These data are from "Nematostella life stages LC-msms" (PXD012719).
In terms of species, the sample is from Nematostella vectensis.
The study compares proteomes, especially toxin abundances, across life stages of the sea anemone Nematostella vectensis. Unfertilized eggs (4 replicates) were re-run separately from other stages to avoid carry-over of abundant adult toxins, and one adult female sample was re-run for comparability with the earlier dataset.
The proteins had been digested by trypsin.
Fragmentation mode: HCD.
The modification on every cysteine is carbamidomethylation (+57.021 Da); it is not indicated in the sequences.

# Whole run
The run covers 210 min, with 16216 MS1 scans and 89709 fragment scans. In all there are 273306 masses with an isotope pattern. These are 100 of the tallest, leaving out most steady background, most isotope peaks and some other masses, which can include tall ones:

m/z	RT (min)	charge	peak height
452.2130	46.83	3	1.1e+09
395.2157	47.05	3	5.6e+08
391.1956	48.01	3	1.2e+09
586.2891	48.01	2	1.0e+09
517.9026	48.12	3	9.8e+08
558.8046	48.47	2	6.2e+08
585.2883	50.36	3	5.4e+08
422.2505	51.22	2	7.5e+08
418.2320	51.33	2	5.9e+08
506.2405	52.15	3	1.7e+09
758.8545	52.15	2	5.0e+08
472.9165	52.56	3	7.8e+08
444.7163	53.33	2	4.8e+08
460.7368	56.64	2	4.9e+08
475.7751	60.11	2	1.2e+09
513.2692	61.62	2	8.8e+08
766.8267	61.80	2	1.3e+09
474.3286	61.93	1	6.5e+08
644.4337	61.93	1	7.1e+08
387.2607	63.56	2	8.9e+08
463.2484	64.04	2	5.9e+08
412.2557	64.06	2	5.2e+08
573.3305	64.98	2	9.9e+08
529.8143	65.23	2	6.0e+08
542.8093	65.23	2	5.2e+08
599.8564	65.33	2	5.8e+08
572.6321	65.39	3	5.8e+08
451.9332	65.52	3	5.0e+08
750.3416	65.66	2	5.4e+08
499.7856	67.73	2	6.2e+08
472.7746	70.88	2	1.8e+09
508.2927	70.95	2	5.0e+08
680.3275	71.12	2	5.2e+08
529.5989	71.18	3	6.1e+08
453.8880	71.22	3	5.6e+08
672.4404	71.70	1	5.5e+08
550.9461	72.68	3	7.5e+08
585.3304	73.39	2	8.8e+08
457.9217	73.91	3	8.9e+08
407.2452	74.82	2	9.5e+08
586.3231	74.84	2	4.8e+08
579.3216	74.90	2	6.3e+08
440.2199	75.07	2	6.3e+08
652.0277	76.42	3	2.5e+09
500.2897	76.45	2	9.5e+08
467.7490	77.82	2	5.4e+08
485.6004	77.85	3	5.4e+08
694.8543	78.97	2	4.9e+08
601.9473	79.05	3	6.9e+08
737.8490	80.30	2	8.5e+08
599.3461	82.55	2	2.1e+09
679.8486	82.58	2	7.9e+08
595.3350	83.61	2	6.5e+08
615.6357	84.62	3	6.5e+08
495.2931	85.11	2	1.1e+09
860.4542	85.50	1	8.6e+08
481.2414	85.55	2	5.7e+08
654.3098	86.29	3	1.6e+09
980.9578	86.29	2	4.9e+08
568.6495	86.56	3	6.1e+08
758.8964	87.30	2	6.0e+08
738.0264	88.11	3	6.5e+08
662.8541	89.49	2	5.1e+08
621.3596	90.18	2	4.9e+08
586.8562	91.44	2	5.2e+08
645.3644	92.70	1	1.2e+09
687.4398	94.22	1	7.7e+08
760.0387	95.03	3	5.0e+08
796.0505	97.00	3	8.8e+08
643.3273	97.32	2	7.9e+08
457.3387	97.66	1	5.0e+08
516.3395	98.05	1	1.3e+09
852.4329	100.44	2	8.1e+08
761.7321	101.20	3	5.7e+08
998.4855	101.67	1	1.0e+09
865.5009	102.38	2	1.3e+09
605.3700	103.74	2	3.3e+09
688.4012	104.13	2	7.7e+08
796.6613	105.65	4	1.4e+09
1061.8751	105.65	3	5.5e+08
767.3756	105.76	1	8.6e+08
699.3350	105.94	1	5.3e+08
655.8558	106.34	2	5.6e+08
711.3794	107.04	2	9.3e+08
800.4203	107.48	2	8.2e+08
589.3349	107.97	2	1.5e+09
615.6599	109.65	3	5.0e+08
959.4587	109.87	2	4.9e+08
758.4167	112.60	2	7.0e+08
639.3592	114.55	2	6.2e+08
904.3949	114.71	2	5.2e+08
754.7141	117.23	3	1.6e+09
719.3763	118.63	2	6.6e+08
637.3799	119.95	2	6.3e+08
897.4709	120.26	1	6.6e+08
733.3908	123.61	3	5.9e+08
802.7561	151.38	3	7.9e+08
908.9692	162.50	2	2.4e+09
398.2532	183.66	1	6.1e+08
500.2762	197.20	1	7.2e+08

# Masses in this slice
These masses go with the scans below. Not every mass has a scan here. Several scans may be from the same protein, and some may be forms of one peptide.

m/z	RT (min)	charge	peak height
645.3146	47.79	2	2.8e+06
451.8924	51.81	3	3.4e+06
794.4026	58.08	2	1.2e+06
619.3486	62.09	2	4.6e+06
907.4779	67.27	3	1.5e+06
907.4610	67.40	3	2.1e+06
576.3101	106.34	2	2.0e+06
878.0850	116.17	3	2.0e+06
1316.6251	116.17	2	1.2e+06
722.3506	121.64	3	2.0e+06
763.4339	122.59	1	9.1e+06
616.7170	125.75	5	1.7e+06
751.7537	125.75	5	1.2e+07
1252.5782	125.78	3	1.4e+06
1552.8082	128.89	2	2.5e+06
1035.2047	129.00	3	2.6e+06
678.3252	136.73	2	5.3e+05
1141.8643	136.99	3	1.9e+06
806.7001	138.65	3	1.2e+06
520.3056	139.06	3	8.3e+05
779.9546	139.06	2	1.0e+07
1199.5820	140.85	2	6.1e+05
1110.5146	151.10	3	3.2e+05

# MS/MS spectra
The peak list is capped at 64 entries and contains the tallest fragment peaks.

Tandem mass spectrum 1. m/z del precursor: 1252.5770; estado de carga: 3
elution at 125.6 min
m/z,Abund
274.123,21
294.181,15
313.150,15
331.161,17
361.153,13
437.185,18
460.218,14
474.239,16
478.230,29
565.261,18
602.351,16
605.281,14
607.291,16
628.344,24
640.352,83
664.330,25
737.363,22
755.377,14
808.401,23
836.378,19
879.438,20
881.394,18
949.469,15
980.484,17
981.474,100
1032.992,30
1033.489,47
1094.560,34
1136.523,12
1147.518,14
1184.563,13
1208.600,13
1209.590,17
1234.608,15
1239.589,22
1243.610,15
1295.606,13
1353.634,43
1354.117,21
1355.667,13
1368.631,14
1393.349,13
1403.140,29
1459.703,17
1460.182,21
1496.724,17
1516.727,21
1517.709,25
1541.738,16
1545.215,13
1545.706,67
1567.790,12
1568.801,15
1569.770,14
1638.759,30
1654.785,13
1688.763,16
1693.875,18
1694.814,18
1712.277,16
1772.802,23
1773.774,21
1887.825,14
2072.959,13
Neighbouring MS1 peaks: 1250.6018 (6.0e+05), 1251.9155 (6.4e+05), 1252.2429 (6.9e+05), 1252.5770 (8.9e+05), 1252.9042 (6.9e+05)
Fragment matches:
640.35,y5
755.38,y6 +D
981.47,y8 +PE
1094.56,y9 +L
1516.73,y12 +YCV
1033.49,y16++
1403.14,y22++
1545.71,y25++ +GDI
1638.76,y27++ +SV
1712.28,y28++ +F
1184.56,y29+++ +K
331.16,b3 +SDK
478.23,b4 +F
565.26,b5 +S
664.33,b6 +V
836.38,b8 +GD
949.47,b9 +I
1688.76,b15
737.36,y6-H2O
313.15,b3-H2O
460.22,b4-H2O
Likeliest peptide: SDKFSVGDIVECFGFPWQ[+0.9840]HYCVLPEDHQSLR at M+2 (90%)
From: 15-oxoprostaglandin 13-reductase (NEMVEDRAFT_v1g165928, A7S3A7)

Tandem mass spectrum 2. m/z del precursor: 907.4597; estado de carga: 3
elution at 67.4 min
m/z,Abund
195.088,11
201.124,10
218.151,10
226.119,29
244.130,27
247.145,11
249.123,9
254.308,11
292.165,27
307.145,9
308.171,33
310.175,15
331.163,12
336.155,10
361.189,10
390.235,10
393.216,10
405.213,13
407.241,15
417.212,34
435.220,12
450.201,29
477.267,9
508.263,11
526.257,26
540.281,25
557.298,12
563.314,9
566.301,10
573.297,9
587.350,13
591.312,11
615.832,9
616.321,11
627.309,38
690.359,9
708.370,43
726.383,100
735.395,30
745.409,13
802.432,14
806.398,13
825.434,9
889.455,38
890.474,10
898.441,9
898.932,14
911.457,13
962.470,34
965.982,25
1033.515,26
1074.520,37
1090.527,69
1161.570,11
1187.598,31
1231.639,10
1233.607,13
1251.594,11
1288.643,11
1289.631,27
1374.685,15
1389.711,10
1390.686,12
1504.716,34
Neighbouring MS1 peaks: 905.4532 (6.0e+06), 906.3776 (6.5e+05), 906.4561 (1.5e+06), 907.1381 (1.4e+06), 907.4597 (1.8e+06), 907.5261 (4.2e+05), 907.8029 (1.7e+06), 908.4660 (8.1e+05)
Fragment matches:
218.15,y2 +AK
587.35,y6
745.41,y8 +SA
802.43,y9 +G
962.47,y10 +C
1090.53,y12 +GA
1161.57,y13 +A
1289.63,y15 +GA
1390.69,y16 +T
195.09,b2 +GH
308.17,b3 +I
407.24,b4 +V
690.36,b7 +PGQ[+0.9840]
1033.52,b10 +NQT
1231.64,b12 +VV
616.32,b12++
201.12,y2-NH3
393.22,y9-NH3++
508.26,y11-H2O++
Likeliest peptide: GHIVPGQ[+0.9840]NQTVVVTGAAGACGSAAGQIAK (80%); or GHIVPGQN[+0.9840]QTVVVTGAAGACGSAAGQIAK (10%); or GHIVPGQNQ[+0.9840]TVVVTGAAGACGSAAGQIAK (5%)
From: 15-oxoprostaglandin 13-reductase (NEMVEDRAFT_v1g165928, A7S3A7)

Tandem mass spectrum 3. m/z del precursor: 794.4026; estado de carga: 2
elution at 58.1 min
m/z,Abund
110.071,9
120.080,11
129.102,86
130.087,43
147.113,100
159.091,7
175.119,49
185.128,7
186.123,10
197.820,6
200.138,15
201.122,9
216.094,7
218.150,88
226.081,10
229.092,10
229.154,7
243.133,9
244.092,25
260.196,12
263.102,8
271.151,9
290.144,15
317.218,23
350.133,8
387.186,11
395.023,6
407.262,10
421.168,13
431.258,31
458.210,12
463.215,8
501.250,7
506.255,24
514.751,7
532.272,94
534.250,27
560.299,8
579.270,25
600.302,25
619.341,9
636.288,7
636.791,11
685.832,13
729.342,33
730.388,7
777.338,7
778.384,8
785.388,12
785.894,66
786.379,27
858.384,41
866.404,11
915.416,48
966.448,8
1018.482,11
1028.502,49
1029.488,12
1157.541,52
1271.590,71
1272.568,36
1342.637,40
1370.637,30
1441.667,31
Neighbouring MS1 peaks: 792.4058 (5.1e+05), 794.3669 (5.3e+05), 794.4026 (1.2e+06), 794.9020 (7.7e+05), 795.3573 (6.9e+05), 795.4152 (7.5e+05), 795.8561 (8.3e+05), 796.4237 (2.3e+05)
Fragment matches:
147.11,y1 +K
218.15,y2 +A
317.22,y3 +V
431.26,y4 +N
560.30,y5 +E
271.15,b2 +NR
501.25,b4 +ET
600.30,b5 +V
729.34,b6 +E
858.38,b7 +E
915.42,b8 +G
458.21,b8++
1028.50,b9 +L
514.75,b9++
1157.54,b10 +E
579.27,b10++
1271.59,b11 +N
636.29,b11++
1370.64,b12 +V
685.83,b12++
1441.67,b13 +A
129.10,y1-H2O
130.09,y1-NH3
200.14,y2-H2O
201.12,y2-NH3
785.39,precursor-H2O++
785.89,precursor-NH3++
226.08,int(EN-H2O)
243.13,int(LE)
244.09,int(EN)
636.79,b11++ M+1
Likeliest peptide: NRETVEEGLENVAK (99%)
From: 15-oxoprostaglandin 13-reductase (NEMVEDRAFT_v1g165928, A7S3A7)

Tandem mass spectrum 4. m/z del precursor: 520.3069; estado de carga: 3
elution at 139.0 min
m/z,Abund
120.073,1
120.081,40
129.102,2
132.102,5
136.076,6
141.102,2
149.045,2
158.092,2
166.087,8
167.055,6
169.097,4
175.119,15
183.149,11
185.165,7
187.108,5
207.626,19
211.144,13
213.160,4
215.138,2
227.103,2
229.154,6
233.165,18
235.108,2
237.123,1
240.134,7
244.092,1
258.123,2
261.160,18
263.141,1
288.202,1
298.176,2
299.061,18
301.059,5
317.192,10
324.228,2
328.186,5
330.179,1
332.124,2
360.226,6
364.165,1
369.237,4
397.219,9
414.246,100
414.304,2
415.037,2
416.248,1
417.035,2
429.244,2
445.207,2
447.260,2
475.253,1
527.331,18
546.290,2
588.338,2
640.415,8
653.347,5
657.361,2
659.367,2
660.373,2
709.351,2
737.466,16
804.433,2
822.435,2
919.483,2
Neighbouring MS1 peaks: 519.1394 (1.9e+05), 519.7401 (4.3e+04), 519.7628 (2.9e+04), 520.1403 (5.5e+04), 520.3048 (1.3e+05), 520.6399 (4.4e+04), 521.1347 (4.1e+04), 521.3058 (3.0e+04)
Fragment matches:
175.12,y1 +R
317.19,y3 +AA
414.25,y4 +P
207.63,y4++
527.33,y5 +I
640.42,y6 +L
737.47,y7 +P
369.24,y7++
261.16,b2 +FL
360.23,b3 +V
588.34,b5 +LD
822.44,b7 +FS
919.48,b8 +P
158.09,y1-NH3
397.22,y4-NH3
804.43,b7-H2O
233.17,a2
141.10,int(PA-CO)
169.10,int(PA)
183.15,int(PL-CO)
185.17,int(LV-CO)
211.14,int(PL)
213.16,int(LV)
235.11,int(FS)
240.13,int(PAA)
298.18,int(SPL)
324.23,int(PLI)
328.19,int(VLD)
475.25,int(VLDF)
120.08,immonium F
Likeliest peptide: FLVLDFSPLIPAAR (99%)
From: 15-oxoprostaglandin 13-reductase (NEMVEDRAFT_v1g165928, A7S3A7)

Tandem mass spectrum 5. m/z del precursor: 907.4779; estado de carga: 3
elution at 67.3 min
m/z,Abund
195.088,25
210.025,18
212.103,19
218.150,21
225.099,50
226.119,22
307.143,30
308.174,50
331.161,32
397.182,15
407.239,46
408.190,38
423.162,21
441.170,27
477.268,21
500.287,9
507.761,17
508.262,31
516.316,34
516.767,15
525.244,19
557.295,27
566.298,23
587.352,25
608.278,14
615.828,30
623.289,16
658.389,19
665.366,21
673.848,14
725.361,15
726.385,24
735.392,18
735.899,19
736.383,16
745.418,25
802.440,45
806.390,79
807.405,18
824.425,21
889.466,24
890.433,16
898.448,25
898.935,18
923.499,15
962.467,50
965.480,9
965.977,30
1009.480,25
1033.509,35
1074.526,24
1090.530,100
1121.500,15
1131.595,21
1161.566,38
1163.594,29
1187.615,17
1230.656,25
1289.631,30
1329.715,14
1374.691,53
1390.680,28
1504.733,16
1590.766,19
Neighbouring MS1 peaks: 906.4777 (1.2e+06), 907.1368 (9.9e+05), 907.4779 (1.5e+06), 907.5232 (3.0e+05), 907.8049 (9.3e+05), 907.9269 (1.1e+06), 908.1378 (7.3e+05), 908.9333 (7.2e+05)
Fragment matches:
218.15,y2 +AK
516.32,y5 +GQI
587.35,y6 +A
658.39,y7 +A
745.42,y8 +S
802.44,y9 +G
962.47,y10 +C
1033.51,y11 +A
1090.53,y12 +G
1161.57,y13 +A
1289.63,y15 +GA
1390.68,y16 +T
195.09,b2 +GH
308.17,b3 +I
407.24,b4 +V
516.77,b10++
1131.60,b11 +V
566.30,b11++
1230.66,b12 +V
615.83,b12++
1329.72,b13 +V
665.37,b13++
507.76,b10-H2O++
557.30,b11-H2O++
735.39,b15-H2O++
397.18,int(PGQN)
525.24,int(PGQNQ)
508.26,b10-H2O++ M+1
735.90,b15-H2O++ M+1
Likeliest peptide: GHIVPGQNQTVVVTGAAGACGSAAGQIAK at M+1 (90%)
From: 15-oxoprostaglandin 13-reductase (NEMVEDRAFT_v1g165928, A7S3A7)

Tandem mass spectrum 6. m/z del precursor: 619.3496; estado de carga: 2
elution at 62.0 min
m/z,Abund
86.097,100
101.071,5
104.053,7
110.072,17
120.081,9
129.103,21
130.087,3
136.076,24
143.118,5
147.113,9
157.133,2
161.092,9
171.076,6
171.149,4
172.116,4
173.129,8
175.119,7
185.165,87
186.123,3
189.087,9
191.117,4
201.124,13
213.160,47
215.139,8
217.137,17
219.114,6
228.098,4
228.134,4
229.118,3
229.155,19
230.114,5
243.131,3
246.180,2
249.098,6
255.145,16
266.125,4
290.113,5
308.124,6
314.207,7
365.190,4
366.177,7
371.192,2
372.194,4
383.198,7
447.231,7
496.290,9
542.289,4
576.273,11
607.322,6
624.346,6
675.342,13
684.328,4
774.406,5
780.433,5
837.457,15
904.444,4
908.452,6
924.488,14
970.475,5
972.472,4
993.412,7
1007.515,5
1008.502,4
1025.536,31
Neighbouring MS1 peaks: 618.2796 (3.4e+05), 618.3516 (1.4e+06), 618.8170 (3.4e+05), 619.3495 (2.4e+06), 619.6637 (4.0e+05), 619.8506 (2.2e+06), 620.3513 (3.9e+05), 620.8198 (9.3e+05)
Fragment matches:
255.15,y2 +HV
496.29,y4 +IQ
624.35,y5 +Q
780.43,y7 +GV
837.46,y8 +G
924.49,y9 +S
1025.54,y10 +T
213.16,b2 +IV
314.21,b3 +T
365.19,y3-H2O
366.18,y3-NH3
607.32,y5-NH3
1008.50,y10-NH3
185.17,a2
161.09,int(TS-CO)
171.08,int(TS-H2O)
173.13,int(VT-CO)
189.09,int(TS)
201.12,int(VT)
228.13,int(VQ)
266.13,int(QH)
86.10,immonium L/I
101.07,immonium Q
110.07,immonium H
Likeliest peptide: IVTSGGVQIQHV (99%)
From: Dipeptidyl-peptidase IV (NEMVEDRAFT_v1g197301, A7RHS0)

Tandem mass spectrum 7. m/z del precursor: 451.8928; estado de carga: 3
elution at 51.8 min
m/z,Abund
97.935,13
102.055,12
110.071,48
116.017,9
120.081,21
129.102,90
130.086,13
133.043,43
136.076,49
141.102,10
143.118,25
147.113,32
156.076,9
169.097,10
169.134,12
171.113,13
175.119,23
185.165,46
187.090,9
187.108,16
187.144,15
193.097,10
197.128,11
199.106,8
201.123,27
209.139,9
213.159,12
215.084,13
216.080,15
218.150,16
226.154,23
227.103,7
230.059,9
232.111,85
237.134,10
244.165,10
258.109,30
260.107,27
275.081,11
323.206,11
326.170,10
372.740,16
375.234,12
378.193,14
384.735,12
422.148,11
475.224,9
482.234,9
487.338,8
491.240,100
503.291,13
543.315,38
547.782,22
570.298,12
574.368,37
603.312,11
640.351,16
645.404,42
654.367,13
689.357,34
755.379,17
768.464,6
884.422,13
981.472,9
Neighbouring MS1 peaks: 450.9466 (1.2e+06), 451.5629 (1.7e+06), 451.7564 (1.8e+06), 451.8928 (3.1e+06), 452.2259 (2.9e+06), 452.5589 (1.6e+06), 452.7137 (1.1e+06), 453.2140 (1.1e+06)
Fragment matches:
175.12,y1 +R
375.23,y3 +SL
503.29,y4 +Q
640.35,y5 +H
755.38,y6 +D
378.19,y6++
884.42,y7 +E
981.47,y8 +P
491.24,y8++
547.78,y9++ +L
260.11,b2 +CV
482.23,y8-H2O++
133.04,a1
232.11,a2
102.06,immonium E
110.07,immonium H
Likeliest peptide: CVLPEDHQSLR (99%)
From: 15-oxoprostaglandin 13-reductase (NEMVEDRAFT_v1g165928, A7S3A7)

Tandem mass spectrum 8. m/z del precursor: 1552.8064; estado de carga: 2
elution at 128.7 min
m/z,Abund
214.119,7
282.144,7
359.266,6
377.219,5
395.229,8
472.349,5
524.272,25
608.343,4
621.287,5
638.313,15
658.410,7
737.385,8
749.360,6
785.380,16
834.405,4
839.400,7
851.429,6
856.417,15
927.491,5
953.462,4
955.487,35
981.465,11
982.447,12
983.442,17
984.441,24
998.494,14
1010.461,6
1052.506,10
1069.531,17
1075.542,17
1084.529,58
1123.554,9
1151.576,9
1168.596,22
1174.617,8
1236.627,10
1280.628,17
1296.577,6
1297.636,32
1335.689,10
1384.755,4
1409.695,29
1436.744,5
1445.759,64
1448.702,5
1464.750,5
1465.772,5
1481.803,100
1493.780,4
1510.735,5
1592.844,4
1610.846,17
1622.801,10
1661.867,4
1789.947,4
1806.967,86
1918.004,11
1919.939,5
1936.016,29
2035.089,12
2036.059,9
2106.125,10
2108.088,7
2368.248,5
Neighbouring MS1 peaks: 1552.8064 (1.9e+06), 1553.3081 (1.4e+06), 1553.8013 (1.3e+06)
Fragment matches:
359.27,y3 +LVK
472.35,y4 +I
658.41,y6 +GE
1075.54,y9 +CEQ
1174.62,y10 +V
1384.76,y12 +PL
1481.80,y13 +P
1610.85,y14 +E
1806.97,y16 +PV
1936.02,y17 +E
2035.09,y18 +V
2106.13,y19 +A
1445.76,y26++
214.12,b2 +VN
608.34,b6
737.39,b7 +E
851.43,b8 +N
998.49,b9 +F
1069.53,b10 +A
1168.60,b11 +V
1297.64,b12 +E
1493.78,b14 +PV
1622.80,b15 +E
1464.75,y13-NH3
1592.84,y14-H2O
1789.95,y16-NH3
1918.00,y17-H2O
1436.74,y26-H2O++
834.41,b8-NH3
981.47,b9-NH3
1052.51,b10-NH3
1151.58,b11-NH3
1280.63,b12-NH3
1465.77,a14
282.14,int(PPS)
395.23,int(PPSL)
524.27,int(PPSLE)
638.31,int(PPSLEN)
Likeliest peptide: VNPPSLENFAVEPVEPPLVCEQGEILVK at M+1 (99%)
From: 15-oxoprostaglandin 13-reductase (NEMVEDRAFT_v1g165928, A7S3A7)

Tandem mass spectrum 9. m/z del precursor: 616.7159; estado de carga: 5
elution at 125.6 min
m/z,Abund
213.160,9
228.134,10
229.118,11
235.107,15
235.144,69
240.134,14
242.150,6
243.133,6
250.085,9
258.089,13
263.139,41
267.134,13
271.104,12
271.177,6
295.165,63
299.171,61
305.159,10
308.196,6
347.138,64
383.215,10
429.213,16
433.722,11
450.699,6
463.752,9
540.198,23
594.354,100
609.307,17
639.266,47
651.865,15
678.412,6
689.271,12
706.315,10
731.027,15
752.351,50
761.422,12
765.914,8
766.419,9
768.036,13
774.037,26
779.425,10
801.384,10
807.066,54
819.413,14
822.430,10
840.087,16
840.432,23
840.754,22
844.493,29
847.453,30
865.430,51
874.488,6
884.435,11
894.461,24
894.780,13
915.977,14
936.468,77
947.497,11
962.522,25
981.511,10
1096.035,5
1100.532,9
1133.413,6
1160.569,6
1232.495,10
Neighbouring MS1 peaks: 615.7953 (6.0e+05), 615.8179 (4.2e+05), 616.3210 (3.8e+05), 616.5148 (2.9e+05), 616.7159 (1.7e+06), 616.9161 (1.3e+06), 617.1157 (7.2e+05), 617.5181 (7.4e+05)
Fragment matches:
383.22,y3 +AHR
609.31,y5 +PE
305.16,y5++
594.35,y10++
651.87,y11++ +D
765.91,y13++ +ID
847.45,y14++ +Y
915.98,y15++ +H
981.51,y16++ +M
1096.04,y18++ +ND
731.03,y18+++
1160.57,y19++ +E
774.04,y19+++
807.07,y20+++ +V
840.09,y21+++ +V
299.17,b3 +NAL
1100.53,b10-NH3
271.18,a3
308.20,int(PLP)
766.42,y13++ M+1
Likeliest peptide: NALVYVVENDMHYIDDVRLPLPEAHR at M+1 (98%)
From: Dipeptidyl-peptidase IV (NEMVEDRAFT_v1g197301, A7RHS0)

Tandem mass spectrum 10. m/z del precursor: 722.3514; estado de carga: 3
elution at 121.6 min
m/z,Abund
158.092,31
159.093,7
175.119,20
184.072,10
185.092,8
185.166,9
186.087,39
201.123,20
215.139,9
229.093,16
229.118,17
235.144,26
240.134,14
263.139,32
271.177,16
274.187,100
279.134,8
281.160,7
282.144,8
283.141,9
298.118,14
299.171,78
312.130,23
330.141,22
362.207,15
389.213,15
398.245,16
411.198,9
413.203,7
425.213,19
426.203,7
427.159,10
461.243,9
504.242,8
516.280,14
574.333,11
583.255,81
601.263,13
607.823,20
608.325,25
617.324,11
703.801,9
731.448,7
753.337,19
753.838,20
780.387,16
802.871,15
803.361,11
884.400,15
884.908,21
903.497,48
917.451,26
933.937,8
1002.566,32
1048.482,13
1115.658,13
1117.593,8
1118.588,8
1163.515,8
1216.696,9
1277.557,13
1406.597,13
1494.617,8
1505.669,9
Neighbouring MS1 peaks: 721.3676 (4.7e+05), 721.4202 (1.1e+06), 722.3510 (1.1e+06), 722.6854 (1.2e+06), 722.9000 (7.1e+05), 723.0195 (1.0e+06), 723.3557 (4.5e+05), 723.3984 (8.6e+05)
Fragment matches:
175.12,y1 +R
274.19,y2 +V
389.21,y3 +D
504.24,y4 +D
617.32,y5 +I
780.39,y6 +Y
917.45,y7 +H
1048.48,y8 +M
1163.52,y9 +D
1277.56,y10 +N
1406.60,y11 +E
703.80,y11++
1505.67,y12 +V
753.34,y12++
802.87,y13++ +V
884.40,y14++ +Y
933.94,y15++ +V
186.09,b2 +NA
299.17,b3 +L
281.16,b3-H2O
282.14,b3-NH3
158.09,a2
271.18,a3
201.12,int(VE-CO)
229.12,int(VE)
235.14,int(VY-CO)
263.14,int(VY)
362.21,int(VYV)
753.84,y12++ M+1
884.91,y14++ M+1
Likeliest peptide: NALVYVVENDMHYIDDVR (99%)
From: Dipeptidyl-peptidase IV (NEMVEDRAFT_v1g197301, A7RHS0)

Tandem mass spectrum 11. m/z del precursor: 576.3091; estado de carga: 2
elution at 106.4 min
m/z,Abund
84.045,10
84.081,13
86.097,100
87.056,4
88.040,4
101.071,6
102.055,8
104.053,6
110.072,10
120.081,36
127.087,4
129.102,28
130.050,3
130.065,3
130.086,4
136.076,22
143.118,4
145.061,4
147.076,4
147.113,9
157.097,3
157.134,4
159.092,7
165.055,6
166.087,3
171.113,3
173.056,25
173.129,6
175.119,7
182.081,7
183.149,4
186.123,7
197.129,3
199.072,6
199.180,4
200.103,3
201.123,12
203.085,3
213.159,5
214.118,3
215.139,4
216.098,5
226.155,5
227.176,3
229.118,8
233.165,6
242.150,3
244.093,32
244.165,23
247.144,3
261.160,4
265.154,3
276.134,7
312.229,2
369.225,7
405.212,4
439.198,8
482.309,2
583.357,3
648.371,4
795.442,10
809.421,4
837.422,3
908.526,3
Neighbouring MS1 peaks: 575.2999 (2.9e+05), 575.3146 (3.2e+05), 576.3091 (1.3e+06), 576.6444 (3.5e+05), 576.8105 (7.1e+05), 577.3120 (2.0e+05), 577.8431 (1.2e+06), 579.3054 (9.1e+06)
Fragment matches:
147.11,y1 +K
244.17,y2 +P
648.37,y5 +QYL
795.44,y6 +F
908.53,y7 +L
173.06,b2 +DG
244.09,b3 +A
129.10,y1-H2O
130.09,y1-NH3
226.16,y2-H2O
88.04,a1
145.06,a2
216.10,a3
233.17,int(LF-CO)
242.15,int(GAL)
261.16,int(LF)
276.13,int(FQ)
405.21,int(QYL)
439.20,int(FQY)
84.05,immonium Q-NH3
84.08,immonium K-NH3
86.10,immonium L/I
101.07,immonium Q
120.08,immonium F
136.08,immonium Y
Likeliest peptide: DGALFQYLPK (99%)
From: F5/8 type C domain-containing protein (NEMVEDRAFT_v1g105476, A7S5M8)

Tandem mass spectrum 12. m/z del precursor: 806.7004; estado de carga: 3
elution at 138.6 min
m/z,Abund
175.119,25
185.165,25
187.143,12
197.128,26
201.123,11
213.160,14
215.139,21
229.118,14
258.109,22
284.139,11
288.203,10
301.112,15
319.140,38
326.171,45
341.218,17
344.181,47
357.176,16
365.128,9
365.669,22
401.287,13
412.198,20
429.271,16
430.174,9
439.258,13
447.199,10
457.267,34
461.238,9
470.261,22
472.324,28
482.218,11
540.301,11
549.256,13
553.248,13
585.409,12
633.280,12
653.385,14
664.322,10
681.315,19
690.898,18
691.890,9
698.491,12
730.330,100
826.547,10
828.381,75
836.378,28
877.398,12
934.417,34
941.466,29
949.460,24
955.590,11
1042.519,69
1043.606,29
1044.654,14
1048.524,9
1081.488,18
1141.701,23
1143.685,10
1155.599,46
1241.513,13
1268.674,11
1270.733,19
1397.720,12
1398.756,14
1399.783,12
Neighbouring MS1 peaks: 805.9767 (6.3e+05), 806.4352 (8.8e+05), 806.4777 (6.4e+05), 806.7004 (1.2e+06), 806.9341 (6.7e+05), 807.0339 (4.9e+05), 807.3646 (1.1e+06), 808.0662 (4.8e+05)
Fragment matches:
319.14,y2 +HY
447.20,y3 +Q
633.28,y4 +W
730.33,y5 +P
365.67,y5++
877.40,y6 +F
934.42,y7 +G
1081.49,y8 +F
1241.51,y9 +C
836.38,b8
949.46,b9 +I
1048.52,b10 +V
430.17,y3-NH3
365.13,int(CFG)
412.20,int(PWQ)
549.26,int(PWQH)
Likeliest peptide: SDKFSVGDIVECFGFPWQHY (99%)
From: 15-oxoprostaglandin 13-reductase (NEMVEDRAFT_v1g165928, A7S3A7)

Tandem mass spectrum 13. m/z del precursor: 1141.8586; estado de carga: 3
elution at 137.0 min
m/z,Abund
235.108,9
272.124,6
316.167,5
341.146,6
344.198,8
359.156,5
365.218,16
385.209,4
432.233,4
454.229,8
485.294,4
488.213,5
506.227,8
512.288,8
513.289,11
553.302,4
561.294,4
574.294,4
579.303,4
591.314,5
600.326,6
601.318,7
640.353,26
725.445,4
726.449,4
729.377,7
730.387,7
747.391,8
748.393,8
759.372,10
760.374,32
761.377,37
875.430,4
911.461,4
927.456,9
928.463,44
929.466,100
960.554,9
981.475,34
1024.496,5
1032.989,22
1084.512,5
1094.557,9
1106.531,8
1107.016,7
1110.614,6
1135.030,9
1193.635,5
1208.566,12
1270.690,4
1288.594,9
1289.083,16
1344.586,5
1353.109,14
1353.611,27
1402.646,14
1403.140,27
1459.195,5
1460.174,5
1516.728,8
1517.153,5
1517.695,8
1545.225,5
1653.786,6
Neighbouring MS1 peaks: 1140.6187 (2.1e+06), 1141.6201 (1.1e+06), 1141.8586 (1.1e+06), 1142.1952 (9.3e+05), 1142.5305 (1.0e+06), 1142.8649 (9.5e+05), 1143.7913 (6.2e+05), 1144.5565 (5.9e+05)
Fragment matches:
640.35,y5
981.48,y8 +PED
1094.56,y9 +L
1193.64,y10 +V
1516.73,y12 +YC
1653.79,y13 +H
1032.99,y16++ +PWQ
1106.53,y17++ +F
1135.03,y18++ +G
1208.57,y19++ +F
1288.59,y20++ +C
1353.11,y21++ +E
1402.65,y22++ +V
1459.20,y23++ +I
1545.23,y25++ +GD
235.11,b2 +FS
506.23,b5 +VGD
1024.50,y16-NH3++
1344.59,y21-NH3++
316.17,b3-H2O
488.21,b5-H2O
272.12,int(VGD)
359.16,int(SVGD)
385.21,int(VGDI)
1353.61,y21++ M+1
1403.14,y22++ M+1
Likeliest peptide: FSVGDIVECFGFPWQHYCVLPEDHQSLR at M+1 (99%)
From: 15-oxoprostaglandin 13-reductase (NEMVEDRAFT_v1g165928, A7S3A7)

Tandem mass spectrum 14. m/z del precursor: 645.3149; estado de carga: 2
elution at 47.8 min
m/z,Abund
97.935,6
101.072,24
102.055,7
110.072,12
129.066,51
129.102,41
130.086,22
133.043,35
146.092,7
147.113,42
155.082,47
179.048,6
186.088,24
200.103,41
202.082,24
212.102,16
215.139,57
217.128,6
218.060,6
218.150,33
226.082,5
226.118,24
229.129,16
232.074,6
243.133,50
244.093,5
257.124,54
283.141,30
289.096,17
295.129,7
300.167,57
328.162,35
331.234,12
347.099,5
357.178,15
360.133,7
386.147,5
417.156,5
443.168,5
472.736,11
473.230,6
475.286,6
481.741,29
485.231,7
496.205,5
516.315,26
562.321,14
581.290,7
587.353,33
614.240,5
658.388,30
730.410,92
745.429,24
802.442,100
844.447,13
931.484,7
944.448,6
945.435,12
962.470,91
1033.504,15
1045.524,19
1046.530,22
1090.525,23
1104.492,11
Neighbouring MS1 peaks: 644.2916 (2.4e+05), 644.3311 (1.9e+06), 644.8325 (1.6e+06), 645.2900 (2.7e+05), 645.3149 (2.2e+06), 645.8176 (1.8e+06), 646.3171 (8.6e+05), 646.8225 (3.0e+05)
Fragment matches:
147.11,y1 +K
218.15,y2 +A
331.23,y3 +I
516.32,y5 +GQ
587.35,y6 +A
658.39,y7 +A
745.43,y8 +S
802.44,y9 +G
962.47,y10 +C
481.74,y10++
1033.50,y11 +A
1090.53,y12 +G
581.29,y13++ +A
129.07,b2 +GA
200.10,b3 +A
257.12,b4 +G
328.16,b5 +A
129.10,y1-H2O
130.09,y1-NH3
945.44,y10-NH3
472.74,y10-H2O++
473.23,y10-NH3++
614.24,b8-H2O
101.07,a2
229.13,a4
300.17,a5
186.09,int(GQ)
218.06,int(CG)
232.07,int(AC)
289.10,int(GAC)
360.13,int(AGAC)
133.04,immonium C(cam)
Likeliest peptide: GAAGACGSAAGQIAK (99%)
From: 15-oxoprostaglandin 13-reductase (NEMVEDRAFT_v1g165928, A7S3A7)

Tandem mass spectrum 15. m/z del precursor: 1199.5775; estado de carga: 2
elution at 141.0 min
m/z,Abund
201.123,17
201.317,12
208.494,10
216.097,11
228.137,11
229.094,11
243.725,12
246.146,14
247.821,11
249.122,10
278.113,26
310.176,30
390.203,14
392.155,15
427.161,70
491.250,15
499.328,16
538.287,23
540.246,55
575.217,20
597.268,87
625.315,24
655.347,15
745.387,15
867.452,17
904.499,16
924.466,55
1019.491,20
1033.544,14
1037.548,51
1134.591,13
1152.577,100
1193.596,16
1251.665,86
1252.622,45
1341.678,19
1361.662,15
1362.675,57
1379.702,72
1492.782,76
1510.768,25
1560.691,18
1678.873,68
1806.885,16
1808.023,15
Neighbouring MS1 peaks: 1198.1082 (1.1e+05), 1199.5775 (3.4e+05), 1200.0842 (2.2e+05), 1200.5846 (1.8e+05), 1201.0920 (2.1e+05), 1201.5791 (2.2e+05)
Fragment matches:
310.18,y2 +YK
538.29,y4 +EV
625.32,y5 +S
867.45,y7 +EL
924.47,y8 +G
1037.55,y9 +L
1152.58,y10 +D
1379.70,y12 +QV
1492.78,y13 +L
1678.87,y14 +W
278.11,b2 +YN
392.16,b3 +N
1362.68,y12-NH3
575.22,b5-NH3
201.12,int(LS)
229.09,int(NN)
Likeliest peptide: YNNAEQWLQVDLGELSEVYK (99%)
From: F5/8 type C domain-containing protein (NEMVEDRAFT_v1g105476, A7S5M8)

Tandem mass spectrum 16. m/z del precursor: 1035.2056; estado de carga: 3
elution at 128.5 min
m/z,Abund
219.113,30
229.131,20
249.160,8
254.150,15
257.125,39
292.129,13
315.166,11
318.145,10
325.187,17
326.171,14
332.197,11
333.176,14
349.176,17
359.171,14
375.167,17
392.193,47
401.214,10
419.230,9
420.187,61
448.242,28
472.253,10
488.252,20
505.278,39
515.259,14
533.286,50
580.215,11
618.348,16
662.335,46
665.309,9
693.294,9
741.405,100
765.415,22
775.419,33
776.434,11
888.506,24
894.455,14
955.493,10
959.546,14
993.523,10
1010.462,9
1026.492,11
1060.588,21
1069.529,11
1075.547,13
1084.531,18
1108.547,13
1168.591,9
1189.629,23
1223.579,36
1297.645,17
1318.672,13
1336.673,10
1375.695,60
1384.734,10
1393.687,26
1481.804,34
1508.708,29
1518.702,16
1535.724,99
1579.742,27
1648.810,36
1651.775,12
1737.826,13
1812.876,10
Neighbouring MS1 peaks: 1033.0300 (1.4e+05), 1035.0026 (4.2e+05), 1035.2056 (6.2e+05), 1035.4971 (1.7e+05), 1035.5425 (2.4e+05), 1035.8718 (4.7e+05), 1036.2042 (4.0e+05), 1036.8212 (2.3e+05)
Fragment matches:
1075.55,y9
1481.80,y13
741.41,y13++
1069.53,b10
1168.59,b11 +V
1297.65,b12 +E
Likeliest peptide: VNPPSLENFAVEPVEPPLVCEQGEILVK (60%); or another sequence or form (40%)
From: 15-oxoprostaglandin 13-reductase (NEMVEDRAFT_v1g165928, A7S3A7), if the peptide is right
Likely also present: AFLSAADGIDDVEFGIVSDK (2+), giving b2 219.11, b3 332.20, b4 419.23, y4 448.24, y6 618.35, y7 765.42, y8 894.46, y9 993.52, y10 1108.55, y11 1223.58, y13 1393.69, y14 1508.71, y15 1579.74, y17 1737.83

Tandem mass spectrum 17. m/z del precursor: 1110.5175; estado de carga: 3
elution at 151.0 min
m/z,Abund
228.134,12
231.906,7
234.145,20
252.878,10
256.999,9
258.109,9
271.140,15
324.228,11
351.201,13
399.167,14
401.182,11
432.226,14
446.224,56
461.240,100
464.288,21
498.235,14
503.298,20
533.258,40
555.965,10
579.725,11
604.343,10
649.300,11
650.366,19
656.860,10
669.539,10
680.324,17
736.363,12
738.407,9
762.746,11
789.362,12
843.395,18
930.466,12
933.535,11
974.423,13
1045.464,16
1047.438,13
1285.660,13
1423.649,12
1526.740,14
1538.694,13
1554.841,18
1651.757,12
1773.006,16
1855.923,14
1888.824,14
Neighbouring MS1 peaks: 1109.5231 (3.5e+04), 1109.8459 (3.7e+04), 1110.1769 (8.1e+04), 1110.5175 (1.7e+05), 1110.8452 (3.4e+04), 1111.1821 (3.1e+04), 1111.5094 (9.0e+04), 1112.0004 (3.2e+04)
Fragment matches:
234.15,y2 +SK
446.22,y4 +PD
533.26,y5 +S
680.32,y6 +F
843.40,y7 +Y
974.42,y8 +M
1045.46,y9 +A
1651.76,y14
432.23,b4
271.14,int(NGV)
399.17,int(PDW)
401.18,int(DWV)
498.24,int(VPDW)
789.36,int(PDWVYQ)
Likeliest peptide: IFNGVPDWVYQEEVLNTDYAMYFSPDSK at M+2 (90%)
From: Dipeptidyl-peptidase IV (NEMVEDRAFT_v1g197301, A7RHS0)

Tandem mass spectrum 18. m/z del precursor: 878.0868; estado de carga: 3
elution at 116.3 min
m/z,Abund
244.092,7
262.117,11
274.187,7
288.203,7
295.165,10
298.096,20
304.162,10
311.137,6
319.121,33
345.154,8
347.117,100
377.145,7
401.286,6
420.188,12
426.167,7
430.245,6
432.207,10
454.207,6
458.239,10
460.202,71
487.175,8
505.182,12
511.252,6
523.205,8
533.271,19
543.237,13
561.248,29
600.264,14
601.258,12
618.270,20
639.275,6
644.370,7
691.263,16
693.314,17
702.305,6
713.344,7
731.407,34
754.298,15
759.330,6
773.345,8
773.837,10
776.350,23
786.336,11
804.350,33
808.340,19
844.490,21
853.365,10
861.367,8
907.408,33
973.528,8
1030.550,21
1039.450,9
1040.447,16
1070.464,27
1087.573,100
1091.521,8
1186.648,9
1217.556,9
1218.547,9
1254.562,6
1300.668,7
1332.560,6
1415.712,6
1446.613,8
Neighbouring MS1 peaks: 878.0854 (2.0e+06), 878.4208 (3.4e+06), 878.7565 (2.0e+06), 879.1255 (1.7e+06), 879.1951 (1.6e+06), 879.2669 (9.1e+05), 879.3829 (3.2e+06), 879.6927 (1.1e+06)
Fragment matches:
288.20,y2 +IR
401.29,y3 +I
644.37,y5 +NE
731.41,y6 +S
844.49,y7 +I
973.53,y8 +E
1030.55,y9 +G
1087.57,y10 +G
1186.65,y11 +V
1300.67,y12 +N
1415.71,y13 +D
298.10,b2 +HC
523.21,b4 +PQ
693.31,b6 +GI
808.34,b7 +D
907.41,b8 +V
454.21,b8++
1070.46,b9 +Y
1217.56,b10 +F
1332.56,b11 +D
1446.61,b12 +N
773.35,b13++ +V
600.26,b10-H2O++
244.09,int(GGE)
377.15,int(FDN)
426.17,int(YFD)
511.25,int(PQGID)
Likeliest peptide: HCPQGIDVYFDNVGGEISNEIIR (99%)
From: 15-oxoprostaglandin 13-reductase (NEMVEDRAFT_v1g165928, A7S3A7)

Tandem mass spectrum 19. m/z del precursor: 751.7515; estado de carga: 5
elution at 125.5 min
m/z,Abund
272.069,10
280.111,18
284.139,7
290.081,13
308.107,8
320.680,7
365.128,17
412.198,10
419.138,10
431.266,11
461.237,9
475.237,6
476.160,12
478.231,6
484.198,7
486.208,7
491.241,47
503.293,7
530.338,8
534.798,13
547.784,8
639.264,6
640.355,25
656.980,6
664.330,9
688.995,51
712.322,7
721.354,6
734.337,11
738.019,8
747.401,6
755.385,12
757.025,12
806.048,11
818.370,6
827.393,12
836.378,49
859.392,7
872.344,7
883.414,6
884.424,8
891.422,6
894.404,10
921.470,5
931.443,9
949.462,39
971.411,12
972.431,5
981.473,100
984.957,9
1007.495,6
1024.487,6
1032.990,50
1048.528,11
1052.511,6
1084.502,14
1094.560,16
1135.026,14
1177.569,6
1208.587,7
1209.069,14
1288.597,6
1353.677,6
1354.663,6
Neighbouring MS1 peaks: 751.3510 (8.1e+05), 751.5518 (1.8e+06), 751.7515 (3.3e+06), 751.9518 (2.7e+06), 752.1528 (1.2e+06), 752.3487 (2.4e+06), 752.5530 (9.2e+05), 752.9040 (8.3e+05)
Fragment matches:
503.29,y4
640.36,y5 +H
320.68,y5++
755.39,y6 +D
884.42,y7 +E
981.47,y8 +P
491.24,y8++
1094.56,y9 +L
547.78,y9++
827.39,y13++
891.42,y14++ +Q
1032.99,y16++ +PW
689.00,y16+++
738.02,y17+++ +F
1135.03,y18++ +G
757.03,y18+++
806.05,y19+++ +F
1288.60,y20++ +C
859.39,y20+++
478.23,b4
664.33,b6 +SV
721.35,b7 +G
836.38,b8 +D
949.46,b9 +I
475.24,b9++
1048.53,b10 +V
1177.57,b11 +E
1024.49,y16-NH3++
818.37,b8-H2O
931.44,b9-H2O
921.47,a9
272.07,int(EC-H2O)
280.11,int(CF-CO)
284.14,int(PW)
290.08,int(EC)
308.11,int(CF)
365.13,int(CFG)
412.20,int(PWQ)
712.32,int(PWQHY)
Likeliest peptide: SDKFSVGDIVECFGFPWQHYCVLPEDHQSLR at M+2 (99%)
From: 15-oxoprostaglandin 13-reductase (NEMVEDRAFT_v1g165928, A7S3A7)

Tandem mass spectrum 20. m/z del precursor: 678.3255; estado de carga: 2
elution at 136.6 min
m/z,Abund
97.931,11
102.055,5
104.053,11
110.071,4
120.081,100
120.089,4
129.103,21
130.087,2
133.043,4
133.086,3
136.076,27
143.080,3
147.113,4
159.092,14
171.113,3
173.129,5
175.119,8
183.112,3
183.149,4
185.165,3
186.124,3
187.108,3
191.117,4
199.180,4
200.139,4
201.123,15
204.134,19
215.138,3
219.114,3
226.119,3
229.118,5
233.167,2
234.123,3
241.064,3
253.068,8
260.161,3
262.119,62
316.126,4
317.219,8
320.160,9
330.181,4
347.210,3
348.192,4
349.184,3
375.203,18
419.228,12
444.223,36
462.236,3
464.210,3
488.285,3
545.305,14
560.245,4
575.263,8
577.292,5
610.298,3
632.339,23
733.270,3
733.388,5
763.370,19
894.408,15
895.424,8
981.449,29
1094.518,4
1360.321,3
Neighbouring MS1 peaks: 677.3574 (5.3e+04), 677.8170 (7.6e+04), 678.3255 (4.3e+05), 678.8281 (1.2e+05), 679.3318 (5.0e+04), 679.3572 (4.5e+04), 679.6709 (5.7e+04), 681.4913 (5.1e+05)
Fragment matches:
147.11,y1 +K
204.13,y2 +G
317.22,y3 +I
488.29,y5 +GN
545.31,y6 +G
632.34,y7 +S
763.37,y8 +M
894.41,y9 +M
981.45,y10 +S
1094.52,y11 +L
262.12,b2 +[+43.0058]-AF
375.20,b3 +L
462.24,b4 +S
129.10,y1-H2O
130.09,y1-NH3
186.12,y2-H2O
187.11,y2-NH3
444.22,b4-H2O
575.26,b5-H2O
234.12,a2
347.21,a3
171.11,int(IG)
173.13,int(LS-CO)
183.11,int(LS-H2O)
201.12,int(LS)
316.13,int(SGGN)
330.18,int(FLS-H2O)
348.19,int(FLS)
104.05,immonium M
120.08,immonium F
Likeliest peptide: [+43.0058]-AFLSMMSGGNIGK (90%)
From: 15-oxoprostaglandin 13-reductase (NEMVEDRAFT_v1g165928, A7S3A7)

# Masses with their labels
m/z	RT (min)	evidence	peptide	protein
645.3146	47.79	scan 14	GAAGACGSAAGQIAK	15-oxoprostaglandin 13-reductase (A7S3A7)
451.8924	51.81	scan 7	CVLPEDHQSLR	15-oxoprostaglandin 13-reductase (A7S3A7)
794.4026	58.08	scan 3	NRETVEEGLENVAK	15-oxoprostaglandin 13-reductase (A7S3A7)
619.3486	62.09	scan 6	IVTSGGVQIQHV	Dipeptidyl-peptidase IV (A7RHS0)
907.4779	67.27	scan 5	GHIVPGQNQTVVVTGAAGACGSAAGQIAK at M+1	15-oxoprostaglandin 13-reductase (A7S3A7)
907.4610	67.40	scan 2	GHIVPGQ[+0.9840]NQTVVVTGAAGACGSAAGQIAK (site uncertain)	15-oxoprostaglandin 13-reductase (A7S3A7)
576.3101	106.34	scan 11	DGALFQYLPK	F5/8 type C domain-containing protein (A7S5M8)
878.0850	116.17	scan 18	HCPQGIDVYFDNVGGEISNEIIR	15-oxoprostaglandin 13-reductase (A7S3A7)
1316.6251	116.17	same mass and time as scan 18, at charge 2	HCPQGIDVYFDNVGGEISNEIIR	15-oxoprostaglandin 13-reductase (A7S3A7)
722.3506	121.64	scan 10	NALVYVVENDMHYIDDVR	Dipeptidyl-peptidase IV (A7RHS0)
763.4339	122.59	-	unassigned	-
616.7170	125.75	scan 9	NALVYVVENDMHYIDDVRLPLPEAHR at M+1	Dipeptidyl-peptidase IV (A7RHS0)
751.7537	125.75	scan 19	SDKFSVGDIVECFGFPWQHYCVLPEDHQSLR at M+2	15-oxoprostaglandin 13-reductase (A7S3A7)
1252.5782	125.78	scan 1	SDKFSVGDIVECFGFPWQ[+0.9840]HYCVLPEDHQSLR at M+2	15-oxoprostaglandin 13-reductase (A7S3A7)
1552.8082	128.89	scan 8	VNPPSLENFAVEPVEPPLVCEQGEILVK at M+1	15-oxoprostaglandin 13-reductase (A7S3A7)
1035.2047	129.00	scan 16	VNPPSLENFAVEPVEPPLVCEQGEILVK (uncertain)	15-oxoprostaglandin 13-reductase (A7S3A7), if the peptide is right
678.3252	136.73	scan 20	[+43.0058]-AFLSMMSGGNIGK	15-oxoprostaglandin 13-reductase (A7S3A7)
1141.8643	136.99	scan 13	FSVGDIVECFGFPWQHYCVLPEDHQSLR at M+1	15-oxoprostaglandin 13-reductase (A7S3A7)
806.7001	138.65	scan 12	SDKFSVGDIVECFGFPWQHY	15-oxoprostaglandin 13-reductase (A7S3A7)
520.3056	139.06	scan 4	FLVLDFSPLIPAAR	15-oxoprostaglandin 13-reductase (A7S3A7)
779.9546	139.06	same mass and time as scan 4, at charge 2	FLVLDFSPLIPAAR	15-oxoprostaglandin 13-reductase (A7S3A7)
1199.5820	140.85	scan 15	YNNAEQWLQVDLGELSEVYK	F5/8 type C domain-containing protein (A7S5M8)
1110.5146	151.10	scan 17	IFNGVPDWVYQEEVLNTDYAMYFSPDSK at M+2	Dipeptidyl-peptidase IV (A7RHS0)

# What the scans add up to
- Scans 1, 2, 3, 4, 5, 7, 8, 12, 13, 14, 18, 19 and 20: 11 peptides of 15-oxoprostaglandin 13-reductase (NEMVEDRAFT_v1g165928, A7S3A7). These scans cover residues 18-45, 90-120, 153-181, 225-247, 292-305 and 319-345 of its 351 residues. Scan 16 may belong here too.
- Scans 6, 9, 10 and 17: 4 peptides of Dipeptidyl-peptidase IV (NEMVEDRAFT_v1g197301, A7RHS0). These scans cover residues 414-425, 432-457 and 467-494 of its 1229 residues.
- Scans 11 and 15: 2 peptides of F5/8 type C domain-containing protein (NEMVEDRAFT_v1g105476, A7S5M8). These scans cover residues 104-123 and 146-155 of its 827 residues.